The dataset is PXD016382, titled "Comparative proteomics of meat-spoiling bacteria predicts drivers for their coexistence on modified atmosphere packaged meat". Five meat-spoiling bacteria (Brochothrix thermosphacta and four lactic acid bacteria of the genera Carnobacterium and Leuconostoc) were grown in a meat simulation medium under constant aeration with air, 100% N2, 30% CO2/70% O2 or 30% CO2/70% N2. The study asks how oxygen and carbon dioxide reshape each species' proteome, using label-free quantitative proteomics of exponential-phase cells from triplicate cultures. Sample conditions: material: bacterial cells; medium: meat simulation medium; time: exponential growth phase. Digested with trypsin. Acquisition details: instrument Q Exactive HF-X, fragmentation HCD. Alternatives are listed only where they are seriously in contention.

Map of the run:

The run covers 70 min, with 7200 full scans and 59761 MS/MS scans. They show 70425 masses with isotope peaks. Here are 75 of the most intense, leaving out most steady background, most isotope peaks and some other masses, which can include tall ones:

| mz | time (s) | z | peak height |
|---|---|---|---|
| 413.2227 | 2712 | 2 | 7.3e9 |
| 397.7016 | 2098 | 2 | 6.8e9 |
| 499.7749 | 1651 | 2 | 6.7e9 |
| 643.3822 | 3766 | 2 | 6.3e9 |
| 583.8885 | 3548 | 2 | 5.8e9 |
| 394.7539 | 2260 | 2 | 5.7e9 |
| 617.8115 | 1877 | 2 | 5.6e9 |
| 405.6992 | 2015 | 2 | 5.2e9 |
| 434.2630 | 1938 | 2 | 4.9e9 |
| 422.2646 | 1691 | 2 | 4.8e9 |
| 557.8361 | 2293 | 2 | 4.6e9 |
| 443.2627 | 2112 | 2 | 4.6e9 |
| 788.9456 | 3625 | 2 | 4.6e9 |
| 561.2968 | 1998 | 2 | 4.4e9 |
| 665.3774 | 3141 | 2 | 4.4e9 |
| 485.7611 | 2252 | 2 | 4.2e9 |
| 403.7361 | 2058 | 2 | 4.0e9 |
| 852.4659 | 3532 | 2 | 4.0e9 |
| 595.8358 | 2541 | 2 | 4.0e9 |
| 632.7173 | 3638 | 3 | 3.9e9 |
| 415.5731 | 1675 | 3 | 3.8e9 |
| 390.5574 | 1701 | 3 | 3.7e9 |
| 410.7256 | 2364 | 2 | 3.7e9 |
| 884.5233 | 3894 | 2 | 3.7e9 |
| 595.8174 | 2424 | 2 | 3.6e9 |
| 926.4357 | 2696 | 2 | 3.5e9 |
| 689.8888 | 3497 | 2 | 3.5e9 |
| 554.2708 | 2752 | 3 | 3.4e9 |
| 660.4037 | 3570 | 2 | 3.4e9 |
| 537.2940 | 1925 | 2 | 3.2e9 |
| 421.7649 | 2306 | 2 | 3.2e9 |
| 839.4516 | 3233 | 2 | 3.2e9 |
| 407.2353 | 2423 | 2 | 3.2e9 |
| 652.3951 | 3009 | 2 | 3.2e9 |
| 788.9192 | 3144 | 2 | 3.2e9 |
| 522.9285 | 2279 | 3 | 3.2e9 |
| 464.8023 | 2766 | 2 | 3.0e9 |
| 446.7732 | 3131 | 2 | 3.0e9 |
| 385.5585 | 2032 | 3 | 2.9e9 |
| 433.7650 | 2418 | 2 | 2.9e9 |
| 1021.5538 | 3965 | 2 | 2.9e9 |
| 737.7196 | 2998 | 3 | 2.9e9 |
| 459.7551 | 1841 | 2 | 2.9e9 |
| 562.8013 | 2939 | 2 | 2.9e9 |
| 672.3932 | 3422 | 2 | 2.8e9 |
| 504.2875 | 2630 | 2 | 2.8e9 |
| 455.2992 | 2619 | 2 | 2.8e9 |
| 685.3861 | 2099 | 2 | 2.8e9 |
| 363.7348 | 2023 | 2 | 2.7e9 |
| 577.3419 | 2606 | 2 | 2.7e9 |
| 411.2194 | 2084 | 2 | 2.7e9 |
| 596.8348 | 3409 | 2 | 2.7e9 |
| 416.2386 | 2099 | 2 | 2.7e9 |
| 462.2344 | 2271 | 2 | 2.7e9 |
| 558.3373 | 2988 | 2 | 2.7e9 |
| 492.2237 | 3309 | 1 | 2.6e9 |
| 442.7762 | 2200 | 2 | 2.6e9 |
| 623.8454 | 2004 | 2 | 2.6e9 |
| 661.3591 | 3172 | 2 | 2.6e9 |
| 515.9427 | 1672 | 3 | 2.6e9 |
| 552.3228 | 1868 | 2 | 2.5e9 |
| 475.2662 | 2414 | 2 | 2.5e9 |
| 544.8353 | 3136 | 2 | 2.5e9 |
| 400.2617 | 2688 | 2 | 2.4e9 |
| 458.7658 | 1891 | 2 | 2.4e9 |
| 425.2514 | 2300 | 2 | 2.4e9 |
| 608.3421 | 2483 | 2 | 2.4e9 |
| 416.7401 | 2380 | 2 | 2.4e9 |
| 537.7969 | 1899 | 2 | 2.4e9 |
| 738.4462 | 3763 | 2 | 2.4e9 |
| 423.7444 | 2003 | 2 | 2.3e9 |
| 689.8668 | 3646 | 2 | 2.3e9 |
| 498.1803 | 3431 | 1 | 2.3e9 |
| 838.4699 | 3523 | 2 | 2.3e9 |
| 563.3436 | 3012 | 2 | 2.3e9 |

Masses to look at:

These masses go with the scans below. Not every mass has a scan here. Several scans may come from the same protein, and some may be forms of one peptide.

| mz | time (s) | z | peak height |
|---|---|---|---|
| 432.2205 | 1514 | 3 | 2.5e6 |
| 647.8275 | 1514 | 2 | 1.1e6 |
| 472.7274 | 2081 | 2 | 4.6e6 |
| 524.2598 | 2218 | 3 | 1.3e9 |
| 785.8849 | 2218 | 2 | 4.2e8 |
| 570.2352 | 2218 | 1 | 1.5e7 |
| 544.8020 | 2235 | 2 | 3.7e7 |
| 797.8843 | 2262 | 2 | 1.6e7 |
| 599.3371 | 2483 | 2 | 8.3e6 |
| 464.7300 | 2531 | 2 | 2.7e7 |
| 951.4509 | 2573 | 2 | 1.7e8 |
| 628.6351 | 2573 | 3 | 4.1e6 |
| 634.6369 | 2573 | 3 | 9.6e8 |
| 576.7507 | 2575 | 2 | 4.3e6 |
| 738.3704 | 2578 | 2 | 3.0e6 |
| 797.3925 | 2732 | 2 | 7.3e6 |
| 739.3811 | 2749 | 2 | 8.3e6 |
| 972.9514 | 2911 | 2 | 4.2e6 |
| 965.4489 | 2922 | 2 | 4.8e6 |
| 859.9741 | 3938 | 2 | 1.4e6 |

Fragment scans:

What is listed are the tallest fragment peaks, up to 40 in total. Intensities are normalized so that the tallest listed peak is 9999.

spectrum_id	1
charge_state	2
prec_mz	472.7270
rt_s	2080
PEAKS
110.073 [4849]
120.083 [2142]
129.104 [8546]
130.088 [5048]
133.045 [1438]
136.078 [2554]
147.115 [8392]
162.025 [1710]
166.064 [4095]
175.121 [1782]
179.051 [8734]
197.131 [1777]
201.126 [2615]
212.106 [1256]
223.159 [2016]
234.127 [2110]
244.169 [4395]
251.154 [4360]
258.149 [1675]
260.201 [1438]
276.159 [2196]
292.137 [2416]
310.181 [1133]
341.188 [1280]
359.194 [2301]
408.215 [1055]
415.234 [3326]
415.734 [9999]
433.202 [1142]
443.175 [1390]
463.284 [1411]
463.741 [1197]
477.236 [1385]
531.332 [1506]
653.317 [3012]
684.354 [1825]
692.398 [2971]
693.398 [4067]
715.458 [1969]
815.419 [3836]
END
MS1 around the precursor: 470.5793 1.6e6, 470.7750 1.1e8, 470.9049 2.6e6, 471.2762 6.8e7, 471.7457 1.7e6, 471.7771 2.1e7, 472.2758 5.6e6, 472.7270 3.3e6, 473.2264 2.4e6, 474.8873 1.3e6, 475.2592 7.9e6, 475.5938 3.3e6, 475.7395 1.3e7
Ranking:
1) HGM[Oxidation]TPIIC[Carbamidomethyl]	40%
Ion assignments: 110.073 imm(H); 179.051 y1+; 292.137 y2+; 443.175 b4+; 653.317 b6+

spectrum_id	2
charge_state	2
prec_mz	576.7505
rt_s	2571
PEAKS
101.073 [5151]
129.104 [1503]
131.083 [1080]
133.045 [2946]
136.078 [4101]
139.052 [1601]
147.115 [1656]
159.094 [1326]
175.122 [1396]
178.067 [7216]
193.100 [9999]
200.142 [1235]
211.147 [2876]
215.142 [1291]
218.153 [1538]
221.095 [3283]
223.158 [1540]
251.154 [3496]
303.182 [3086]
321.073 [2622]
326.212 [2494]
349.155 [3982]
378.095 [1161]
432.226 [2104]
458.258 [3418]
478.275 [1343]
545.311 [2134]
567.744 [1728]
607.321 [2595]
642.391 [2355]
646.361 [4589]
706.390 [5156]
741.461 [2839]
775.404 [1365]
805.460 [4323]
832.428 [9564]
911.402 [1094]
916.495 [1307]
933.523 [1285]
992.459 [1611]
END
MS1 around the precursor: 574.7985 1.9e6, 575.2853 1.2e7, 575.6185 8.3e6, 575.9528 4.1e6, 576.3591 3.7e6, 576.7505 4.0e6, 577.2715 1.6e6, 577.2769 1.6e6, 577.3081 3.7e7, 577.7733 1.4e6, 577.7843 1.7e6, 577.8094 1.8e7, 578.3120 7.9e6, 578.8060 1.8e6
Ranking:
1) C[Carbamidomethyl]C[Carbamidomethyl]GETLEQR	99%
Ion assignments: 101.073 imm(Q); 133.045 a1+; 175.122 y1+; 303.182 y2+; 321.073 b2+; 378.095 b3+; 432.226 y3+; 545.311 y4+; 567.744 precursor-H2O++; 646.361 y5+; 775.404 y6+; 832.428 y7+; 992.459 y8+

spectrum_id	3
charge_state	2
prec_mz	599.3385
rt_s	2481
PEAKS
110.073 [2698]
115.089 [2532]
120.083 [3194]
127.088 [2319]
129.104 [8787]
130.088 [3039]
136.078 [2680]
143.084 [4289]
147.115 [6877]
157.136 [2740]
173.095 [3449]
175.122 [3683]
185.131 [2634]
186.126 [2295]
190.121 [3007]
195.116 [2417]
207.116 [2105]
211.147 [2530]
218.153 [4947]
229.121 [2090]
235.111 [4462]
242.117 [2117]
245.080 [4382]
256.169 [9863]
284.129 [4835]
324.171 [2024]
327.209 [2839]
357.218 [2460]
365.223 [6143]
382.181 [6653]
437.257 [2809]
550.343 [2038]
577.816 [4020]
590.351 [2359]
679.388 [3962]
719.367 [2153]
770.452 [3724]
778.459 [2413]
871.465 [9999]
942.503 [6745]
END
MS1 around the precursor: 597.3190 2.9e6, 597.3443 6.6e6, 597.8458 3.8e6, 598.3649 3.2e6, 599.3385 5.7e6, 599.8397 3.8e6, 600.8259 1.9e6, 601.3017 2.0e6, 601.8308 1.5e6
Ranking:
1) AALAGLTED[Dehydrated]QVK	10%
2) AALAGLT[Dehydrated]EDQVK	10%
3) AALAGLTE[Dehydrated]DQVK	5%
The peaks do not settle the modification site.
Ion assignments (first sequence): 115.089 a2+; 129.104 y1-H2O+; 130.088 y1-NH3+; 143.084 b2+; 147.115 y1+; 256.169 b3+; 327.209 b4+; 357.218 y3-NH3+; 871.465 y8+; 942.503 y9+

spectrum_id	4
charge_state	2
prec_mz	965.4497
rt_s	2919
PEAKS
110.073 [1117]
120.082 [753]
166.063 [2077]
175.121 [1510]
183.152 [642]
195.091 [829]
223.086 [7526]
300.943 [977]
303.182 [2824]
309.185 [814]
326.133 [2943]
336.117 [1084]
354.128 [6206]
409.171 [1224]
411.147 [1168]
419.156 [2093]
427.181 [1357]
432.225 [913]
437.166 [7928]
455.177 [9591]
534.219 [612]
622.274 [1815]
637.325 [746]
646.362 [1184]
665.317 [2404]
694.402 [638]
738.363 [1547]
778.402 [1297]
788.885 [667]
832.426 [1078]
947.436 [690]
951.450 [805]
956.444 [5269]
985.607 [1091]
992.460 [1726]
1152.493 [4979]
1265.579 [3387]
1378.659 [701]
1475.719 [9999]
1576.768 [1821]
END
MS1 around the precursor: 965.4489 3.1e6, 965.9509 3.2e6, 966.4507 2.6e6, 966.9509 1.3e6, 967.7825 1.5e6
Against scan 2, the neutral mass is about 777.40 Da heavier. Shared peaks include scan 2's y1+, y2+, y3+, y5+, y7+ and y8+.
Ranking:
1) [Formyl]-HGMTPIIC[Carbamidomethyl]C[Carbamidomethyl]GETLEQR	90%
Ion assignments: 110.073 imm(H); 166.063 b1+; 175.121 y1+; 195.091 a2+; 223.086 b2+; 303.182 y2+; 326.133 a3+; 336.117 b3-H2O+; 354.128 b3+; 427.181 a4+; 432.225 y3+; 437.166 b4-H2O+; 455.177 b4+; 534.219 b5-H2O+; 637.325 a6+; 646.362 y5+; 665.317 b6+; 738.363 y12++; 778.402 b7+; 788.885 y13++; 832.426 y7+; 956.444 precursor-H2O++; 992.460 y8+; 1152.493 y9+; 1265.579 y10+; 1378.659 y11+; 1475.719 y12+; 1576.768 y13+

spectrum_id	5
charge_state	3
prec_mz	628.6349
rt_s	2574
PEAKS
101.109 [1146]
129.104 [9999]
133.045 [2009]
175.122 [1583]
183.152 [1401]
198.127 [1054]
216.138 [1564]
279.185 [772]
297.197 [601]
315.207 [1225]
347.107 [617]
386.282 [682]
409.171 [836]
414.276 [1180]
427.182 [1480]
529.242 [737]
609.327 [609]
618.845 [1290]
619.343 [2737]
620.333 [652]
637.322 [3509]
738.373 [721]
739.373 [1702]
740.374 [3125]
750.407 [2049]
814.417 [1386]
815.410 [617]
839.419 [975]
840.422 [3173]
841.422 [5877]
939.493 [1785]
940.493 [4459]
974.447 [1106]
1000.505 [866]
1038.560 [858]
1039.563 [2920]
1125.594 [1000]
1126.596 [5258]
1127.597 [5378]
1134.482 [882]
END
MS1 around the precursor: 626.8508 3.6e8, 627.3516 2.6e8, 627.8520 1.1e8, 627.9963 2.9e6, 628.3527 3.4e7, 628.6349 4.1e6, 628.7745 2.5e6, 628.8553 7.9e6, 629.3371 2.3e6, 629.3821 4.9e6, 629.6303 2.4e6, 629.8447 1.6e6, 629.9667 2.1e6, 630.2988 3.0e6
Ranking:
1) HGMTPIIC[Carbamidomethyl]C[Carbamidomethyl]GET[Dehydrated]LEQR	15%
2) HGMTPIIC[Carbamidomethyl]C[Carbamidomethyl]GETLE[Dehydrated]QR	10%
3) HGMTPIIC[Carbamidomethyl]C[Carbamidomethyl]GE[Dehydrated]TLEQR	10%
The peaks do not settle the modification site.
Ion assignments (first sequence): 133.045 imm(C(cam)); 175.122 y1+; 409.171 b4-H2O+; 427.182 b4+; 609.327 a6+; 637.322 b6+; 740.374 y6-NH3+; 750.407 b7+; 814.417 y7+; 974.447 y8+; 1134.482 y9+

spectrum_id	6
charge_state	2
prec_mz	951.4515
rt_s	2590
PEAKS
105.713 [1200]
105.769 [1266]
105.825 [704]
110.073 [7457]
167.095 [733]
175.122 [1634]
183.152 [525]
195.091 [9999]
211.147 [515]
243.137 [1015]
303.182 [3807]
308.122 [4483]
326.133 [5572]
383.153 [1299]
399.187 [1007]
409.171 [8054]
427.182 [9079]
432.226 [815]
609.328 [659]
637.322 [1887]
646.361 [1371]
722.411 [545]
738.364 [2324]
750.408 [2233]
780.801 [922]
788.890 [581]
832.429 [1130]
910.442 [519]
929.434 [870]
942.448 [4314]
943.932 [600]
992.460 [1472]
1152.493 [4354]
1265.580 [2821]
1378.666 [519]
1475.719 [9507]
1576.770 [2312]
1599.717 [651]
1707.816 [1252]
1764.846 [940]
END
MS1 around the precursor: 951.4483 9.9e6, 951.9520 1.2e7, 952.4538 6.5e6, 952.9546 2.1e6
Relative to scan 4, this peptide measures about 28.00 Da lighter. Recurring here: scan 4's y8+, y9+, y10+, y11+, y12+, y12++, y13+ and y13++. Moved by the same mass: that scan's b2+ to 195.091, b3+ to 326.133, b4+ to 427.182, b6+ to 637.322, b7+ to 750.408.
Ranking:
1) HGMTPIIC[Carbamidomethyl]C[Carbamidomethyl]GETLEQR	99%
Ion assignments: 110.073 imm(H); 167.095 a2+; 175.122 y1+; 183.152 PI-CO internal; 195.091 b2+; 211.147 PI internal; 243.137 LE internal; 303.182 y2+; 308.122 b3-H2O+; 326.133 b3+; 399.187 a4+; 409.171 b4-H2O+; 427.182 b4+; 432.226 y3+; 609.328 a6+; 637.322 b6+; 646.361 y5+; 722.411 a7+; 738.364 y12++; 750.408 b7+; 788.890 y13++; 832.429 y7+; 910.442 b8+; 942.448 precursor-H2O++; 992.460 y8+; 1152.493 y9+; 1265.580 y10+; 1378.666 y11+; 1475.719 y12+; 1576.770 y13+; 1599.717 b14+; 1707.816 y14+; 1764.846 y15+

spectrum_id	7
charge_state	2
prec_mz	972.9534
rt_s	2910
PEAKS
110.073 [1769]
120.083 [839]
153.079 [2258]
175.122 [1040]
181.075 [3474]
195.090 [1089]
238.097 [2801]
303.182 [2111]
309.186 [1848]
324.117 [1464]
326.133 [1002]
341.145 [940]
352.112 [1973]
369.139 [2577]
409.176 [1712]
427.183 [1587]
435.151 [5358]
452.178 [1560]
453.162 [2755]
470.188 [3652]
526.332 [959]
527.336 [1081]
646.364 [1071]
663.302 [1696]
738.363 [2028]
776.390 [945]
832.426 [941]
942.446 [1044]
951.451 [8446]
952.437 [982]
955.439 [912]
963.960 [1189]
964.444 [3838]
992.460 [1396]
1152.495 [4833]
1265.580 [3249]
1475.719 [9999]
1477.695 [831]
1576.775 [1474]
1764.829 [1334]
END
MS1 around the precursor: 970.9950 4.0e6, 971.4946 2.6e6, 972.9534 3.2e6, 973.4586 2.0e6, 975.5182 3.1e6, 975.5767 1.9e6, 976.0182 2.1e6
Relative to scan 6, this peptide measures about 43.00 Da heavier. Recurring here: that scan's y7+, y8+, y9+, y10+, y12+, y12++, y13+ and y15+. Moved by the same mass: that scan's b2+ to 238.097, b3+ to 369.139, b4+ to 470.188.
Ranking:
1) [Carbamyl]-HGMTPIIC[Carbamidomethyl]C[Carbamidomethyl]GETLEQR	90%
Ion assignments: 110.073 imm(H); 153.079 a1+; 175.122 y1+; 181.075 b1+; 238.097 b2+; 303.182 y2+; 341.145 a3+; 369.139 b3+; 452.178 b4-H2O+; 470.188 b4+; 646.364 y5+; 738.363 y12++; 832.426 y7+; 964.444 precursor-NH3++; 992.460 y8+; 1152.495 y9+; 1265.580 y10+; 1475.719 y12+; 1576.775 y13+; 1764.829 y15+

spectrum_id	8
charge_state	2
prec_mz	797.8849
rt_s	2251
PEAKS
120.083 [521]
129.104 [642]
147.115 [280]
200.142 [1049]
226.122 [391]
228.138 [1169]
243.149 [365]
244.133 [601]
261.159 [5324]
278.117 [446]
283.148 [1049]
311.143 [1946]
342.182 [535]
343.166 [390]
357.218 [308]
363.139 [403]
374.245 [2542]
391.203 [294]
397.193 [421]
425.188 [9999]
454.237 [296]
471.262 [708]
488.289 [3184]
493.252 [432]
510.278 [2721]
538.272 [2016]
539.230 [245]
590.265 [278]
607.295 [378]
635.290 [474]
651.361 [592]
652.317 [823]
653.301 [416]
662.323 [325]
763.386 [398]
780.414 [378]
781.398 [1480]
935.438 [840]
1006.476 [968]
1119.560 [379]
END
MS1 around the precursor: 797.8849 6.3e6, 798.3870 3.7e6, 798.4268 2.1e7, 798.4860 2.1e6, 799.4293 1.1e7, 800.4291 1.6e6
Ranking:
1) SSTAELAN[Deamidated]ETC[Carbamidomethyl]AAIR	50%
Ion assignments: 935.438 y8+; 1006.476 y9+; 1119.560 y10+

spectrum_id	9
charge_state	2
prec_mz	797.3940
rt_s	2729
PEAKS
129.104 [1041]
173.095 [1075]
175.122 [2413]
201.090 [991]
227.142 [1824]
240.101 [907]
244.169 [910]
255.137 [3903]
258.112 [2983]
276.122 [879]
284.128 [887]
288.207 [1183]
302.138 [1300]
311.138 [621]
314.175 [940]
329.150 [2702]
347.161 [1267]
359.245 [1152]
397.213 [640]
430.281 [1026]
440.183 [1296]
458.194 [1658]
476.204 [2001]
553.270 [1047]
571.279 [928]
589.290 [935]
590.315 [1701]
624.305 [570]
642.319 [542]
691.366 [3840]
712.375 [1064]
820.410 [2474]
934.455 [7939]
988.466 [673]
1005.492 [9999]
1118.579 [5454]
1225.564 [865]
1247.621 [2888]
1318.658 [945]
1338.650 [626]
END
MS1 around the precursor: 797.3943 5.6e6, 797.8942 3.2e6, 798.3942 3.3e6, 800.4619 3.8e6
Ranking:
1) SSTAELANETC[Carbamidomethyl]AAIR	99%
Ion assignments: 173.095 TA internal; 175.122 y1+; 201.090 AE internal; 258.112 b3-H2O+; 276.122 b3+; 284.128 TAE-H2O internal; 288.207 y2+; 302.138 TAE internal; 314.175 AEL internal; 329.150 b4-H2O+; 347.161 b4+; 359.245 y3+; 430.281 y4+; 458.194 b5-H2O+; 476.204 b5+; 571.279 b6-H2O+; 589.290 b6+; 590.315 y5+; 642.319 b7-H2O+; 691.366 y6+; 820.410 y7+; 934.455 y8+; 988.466 y9-NH3+; 1005.492 y9+; 1118.579 y10+; 1247.621 y11+; 1318.658 y12+

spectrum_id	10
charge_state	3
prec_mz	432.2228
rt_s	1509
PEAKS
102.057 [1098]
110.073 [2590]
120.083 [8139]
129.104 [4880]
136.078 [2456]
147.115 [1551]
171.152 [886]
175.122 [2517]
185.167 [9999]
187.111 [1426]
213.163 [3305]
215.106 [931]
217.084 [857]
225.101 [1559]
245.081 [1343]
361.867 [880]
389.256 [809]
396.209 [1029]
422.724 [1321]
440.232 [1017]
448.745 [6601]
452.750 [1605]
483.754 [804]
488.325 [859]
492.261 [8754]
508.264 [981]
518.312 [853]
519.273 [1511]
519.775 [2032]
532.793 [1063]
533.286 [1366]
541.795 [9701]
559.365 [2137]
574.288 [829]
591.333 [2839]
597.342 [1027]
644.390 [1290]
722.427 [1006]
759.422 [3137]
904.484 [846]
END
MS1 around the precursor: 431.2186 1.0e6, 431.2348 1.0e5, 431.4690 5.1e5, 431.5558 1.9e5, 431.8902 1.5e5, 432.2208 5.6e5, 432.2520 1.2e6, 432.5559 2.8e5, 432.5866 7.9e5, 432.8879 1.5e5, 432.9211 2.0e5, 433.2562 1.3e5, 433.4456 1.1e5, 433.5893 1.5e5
Ranking:
1) FNETDEAVNKK	95%
Ion assignments: 102.057 imm(E); 120.083 imm(F); 129.104 y1-H2O+; 147.115 y1+; 389.256 y3+; 452.750 y8++; 488.325 y4+; 508.264 y9-H2O++; 559.365 y5+; 574.288 y10++; 904.484 y8+

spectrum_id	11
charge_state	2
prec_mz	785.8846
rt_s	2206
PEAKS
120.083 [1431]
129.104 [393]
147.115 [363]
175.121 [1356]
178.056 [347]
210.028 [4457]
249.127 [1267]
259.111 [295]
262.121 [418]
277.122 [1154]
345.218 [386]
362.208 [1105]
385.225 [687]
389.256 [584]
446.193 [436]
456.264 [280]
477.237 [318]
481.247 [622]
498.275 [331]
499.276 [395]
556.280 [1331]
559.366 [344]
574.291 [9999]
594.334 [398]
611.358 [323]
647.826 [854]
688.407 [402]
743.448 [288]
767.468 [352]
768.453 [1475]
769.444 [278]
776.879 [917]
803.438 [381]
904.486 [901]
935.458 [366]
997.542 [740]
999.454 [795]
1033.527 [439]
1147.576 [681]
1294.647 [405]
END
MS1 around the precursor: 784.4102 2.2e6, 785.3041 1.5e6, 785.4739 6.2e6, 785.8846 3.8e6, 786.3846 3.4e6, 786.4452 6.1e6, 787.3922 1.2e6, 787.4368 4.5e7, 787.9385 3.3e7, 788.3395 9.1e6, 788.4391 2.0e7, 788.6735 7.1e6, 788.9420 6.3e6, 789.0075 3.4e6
Relative to scan 10, this peptide measures about 276.11 Da heavier. Shared peaks include that scan's y1+, y3+, y5+, y8+ and y10++.
Ranking:
1) EFFNETDEAVNKK	99%
Ion assignments: 120.083 imm(F); 129.104 y1-H2O+; 147.115 y1+; 249.127 a2+; 259.111 b2-H2O+; 262.121 FN internal; 277.122 b2+; 389.256 y3+; 559.366 y5+; 574.291 y10++; 647.826 y11++; 688.407 y6+; 776.879 precursor-H2O++; 803.438 y7+; 904.486 y8+; 1033.527 y9+; 1147.576 y10+; 1294.647 y11+

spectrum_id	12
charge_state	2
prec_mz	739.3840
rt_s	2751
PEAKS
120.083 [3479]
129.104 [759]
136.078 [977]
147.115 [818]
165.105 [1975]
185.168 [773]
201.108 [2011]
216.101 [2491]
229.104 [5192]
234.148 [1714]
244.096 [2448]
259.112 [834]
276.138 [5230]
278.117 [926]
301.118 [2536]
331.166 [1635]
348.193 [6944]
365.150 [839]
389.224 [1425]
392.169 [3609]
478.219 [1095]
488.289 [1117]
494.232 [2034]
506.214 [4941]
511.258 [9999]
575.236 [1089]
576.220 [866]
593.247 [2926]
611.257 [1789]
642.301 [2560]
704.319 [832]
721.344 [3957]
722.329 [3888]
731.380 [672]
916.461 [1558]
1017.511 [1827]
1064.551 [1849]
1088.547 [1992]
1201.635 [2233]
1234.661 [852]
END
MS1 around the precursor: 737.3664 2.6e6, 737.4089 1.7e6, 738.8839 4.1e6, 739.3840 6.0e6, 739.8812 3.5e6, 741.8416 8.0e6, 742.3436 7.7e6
Ranking:
1) [Carbamidomethyl]-DAGITNDFVGGQVK	30%
Ion assignments: 120.083 imm(F); 129.104 y1-H2O+; 147.115 y1+; 216.101 a2+; 244.096 b2+; 301.118 b3+; 488.289 y5+; 1064.551 y10+; 1234.661 y12+

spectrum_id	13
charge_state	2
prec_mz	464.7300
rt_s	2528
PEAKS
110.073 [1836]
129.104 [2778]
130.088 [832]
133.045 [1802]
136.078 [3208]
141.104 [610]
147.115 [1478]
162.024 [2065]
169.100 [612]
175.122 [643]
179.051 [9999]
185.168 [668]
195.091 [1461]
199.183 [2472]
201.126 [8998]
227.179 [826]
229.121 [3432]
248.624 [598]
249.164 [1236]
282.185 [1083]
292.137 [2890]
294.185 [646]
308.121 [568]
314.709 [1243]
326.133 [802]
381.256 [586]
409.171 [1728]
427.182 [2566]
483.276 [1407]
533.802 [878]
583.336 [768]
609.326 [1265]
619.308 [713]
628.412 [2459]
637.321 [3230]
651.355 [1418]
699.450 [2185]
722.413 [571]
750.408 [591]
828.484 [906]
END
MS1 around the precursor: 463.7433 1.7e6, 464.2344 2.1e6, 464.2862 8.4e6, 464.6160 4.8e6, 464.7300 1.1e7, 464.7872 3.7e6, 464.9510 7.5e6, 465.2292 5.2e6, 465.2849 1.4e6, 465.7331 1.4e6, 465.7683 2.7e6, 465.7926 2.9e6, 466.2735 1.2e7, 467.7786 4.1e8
Against scan 6, the neutral mass is about 973.44 Da lighter. Recurring here: that scan's b2+, b3+, b4+, b6+ and b7+. Shifted by that mass: scan 6's y9+ to 179.051 (y1+ here), y10+ to 292.137 (y2+ here).
Ranking:
1) HGMTPIIC[Carbamidomethyl]	99%
Ion assignments: 110.073 imm(H); 133.045 imm(C(cam)); 179.051 y1+; 195.091 b2+; 292.137 y2+; 308.121 b3-H2O+; 326.133 b3+; 409.171 b4-H2O+; 427.182 b4+; 609.326 a6+; 619.308 b6-H2O+; 637.321 b6+; 722.413 a7+; 750.408 b7+

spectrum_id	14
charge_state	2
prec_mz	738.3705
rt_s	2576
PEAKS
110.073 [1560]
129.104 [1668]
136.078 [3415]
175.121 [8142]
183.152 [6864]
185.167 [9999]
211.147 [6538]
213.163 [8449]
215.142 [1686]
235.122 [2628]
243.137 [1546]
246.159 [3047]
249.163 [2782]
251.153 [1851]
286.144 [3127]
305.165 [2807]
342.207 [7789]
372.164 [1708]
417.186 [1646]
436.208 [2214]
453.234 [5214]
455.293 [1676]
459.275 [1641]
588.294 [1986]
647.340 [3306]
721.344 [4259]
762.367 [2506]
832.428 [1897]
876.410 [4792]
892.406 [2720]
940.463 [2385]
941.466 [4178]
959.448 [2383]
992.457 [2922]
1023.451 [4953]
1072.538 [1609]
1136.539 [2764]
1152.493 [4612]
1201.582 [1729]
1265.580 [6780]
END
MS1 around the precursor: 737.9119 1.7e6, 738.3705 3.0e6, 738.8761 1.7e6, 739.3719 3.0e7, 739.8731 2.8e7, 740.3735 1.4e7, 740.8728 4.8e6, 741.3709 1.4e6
Compared with scan 2, this peptide measures about 323.24 Da heavier. The peaks in common include scan 2's y1+, y7+ and y8+.
Ranking:
1) PIIC[Carbamidomethyl]C[Carbamidomethyl]GETLEQR	85%
Ion assignments: 175.121 y1+; 183.152 a2+; 211.147 b2+; 832.428 y7+; 992.457 y8+; 1152.493 y9+; 1265.580 y10+

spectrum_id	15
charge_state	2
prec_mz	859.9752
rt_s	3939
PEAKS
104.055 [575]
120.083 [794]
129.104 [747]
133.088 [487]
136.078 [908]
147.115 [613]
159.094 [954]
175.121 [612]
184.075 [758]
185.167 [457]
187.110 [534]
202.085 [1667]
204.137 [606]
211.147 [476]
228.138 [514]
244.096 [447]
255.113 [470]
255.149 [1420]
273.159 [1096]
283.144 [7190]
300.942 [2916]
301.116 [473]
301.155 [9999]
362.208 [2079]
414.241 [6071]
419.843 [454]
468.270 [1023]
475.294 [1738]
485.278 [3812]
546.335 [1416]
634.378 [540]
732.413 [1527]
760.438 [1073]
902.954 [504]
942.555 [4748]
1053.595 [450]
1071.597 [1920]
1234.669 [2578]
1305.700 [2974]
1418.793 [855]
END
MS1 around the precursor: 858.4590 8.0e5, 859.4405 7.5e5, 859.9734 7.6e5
Ranking:
1) [Carbamyl]-ASVIAYEPIWAIGTGK	90%
Ion assignments: 129.104 y1-H2O+; 136.078 imm(Y); 147.115 y1+; 159.094 imm(W); 184.075 b2-H2O+; 187.110 y2-NH3+; 202.085 b2+; 204.137 y2+; 211.147 PI internal; 273.159 a3+; 283.144 b3-H2O+; 301.155 b3+; 362.208 y4+; 414.241 b4+; 468.270 PIWA internal; 475.294 y5+; 485.278 b5+; 546.335 y6+; 732.413 y7+; 942.555 y9+; 1053.595 y10-H2O+; 1071.597 y10+; 1234.669 y11+; 1305.700 y12+; 1418.793 y13+

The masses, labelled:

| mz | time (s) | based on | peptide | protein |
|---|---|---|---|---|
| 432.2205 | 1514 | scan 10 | FNETDEAVNKK | tpiA |
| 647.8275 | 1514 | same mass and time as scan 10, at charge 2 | FNETDEAVNKK | tpiA |
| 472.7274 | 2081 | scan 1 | HGM[Oxidation]TPIIC[Carbamidomethyl] (only a guess) | tpiA, if the peptide is right |
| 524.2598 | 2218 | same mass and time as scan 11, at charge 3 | EFFNETDEAVNKK | tpiA |
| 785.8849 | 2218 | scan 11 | EFFNETDEAVNKK | tpiA |
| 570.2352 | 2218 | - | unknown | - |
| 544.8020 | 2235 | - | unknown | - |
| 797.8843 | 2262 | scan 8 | SSTAELAN[Deamidated]ETC[Carbamidomethyl]AAIR (uncertain) | tpiA, if the peptide is right |
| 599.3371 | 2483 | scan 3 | AALAGLTED[Dehydrated]QVK (only a guess) | tpiA, if the peptide is right |
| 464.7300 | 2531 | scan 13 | HGMTPIIC[Carbamidomethyl] | tpiA |
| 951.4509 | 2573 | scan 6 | HGMTPIIC[Carbamidomethyl]C[Carbamidomethyl]GETLEQR | tpiA |
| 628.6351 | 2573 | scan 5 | HGMTPIIC[Carbamidomethyl]C[Carbamidomethyl]GET[Dehydrated]LEQR (only a guess) | tpiA, if the peptide is right |
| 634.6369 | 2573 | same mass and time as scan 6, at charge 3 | HGMTPIIC[Carbamidomethyl]C[Carbamidomethyl]GETLEQR | tpiA |
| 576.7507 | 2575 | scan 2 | C[Carbamidomethyl]C[Carbamidomethyl]GETLEQR | tpiA |
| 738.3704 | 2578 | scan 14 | PIIC[Carbamidomethyl]C[Carbamidomethyl]GETLEQR | tpiA |
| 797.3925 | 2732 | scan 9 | SSTAELANETC[Carbamidomethyl]AAIR | tpiA |
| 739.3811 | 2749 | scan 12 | [Carbamidomethyl]-DAGITNDFVGGQVK (only a guess) | tpiA, if the peptide is right |
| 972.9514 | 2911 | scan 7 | [Carbamyl]-HGMTPIIC[Carbamidomethyl]C[Carbamidomethyl]GETLEQR | tpiA |
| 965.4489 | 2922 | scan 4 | [Formyl]-HGMTPIIC[Carbamidomethyl]C[Carbamidomethyl]GETLEQR | tpiA |
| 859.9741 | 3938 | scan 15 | [Carbamyl]-ASVIAYEPIWAIGTGK | tpiA |

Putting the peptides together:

- Scans 2, 4, 6, 7, 9, 10, 11, 13, 14 and 15: 8 peptides of Triosephosphate isomerase (tpiA, A0A1D2K0X9). These scans cover residues 100-112, 119-134 and 161-191 of its 251 residues. Scans 1, 3, 5, 8 and 12 may belong here too.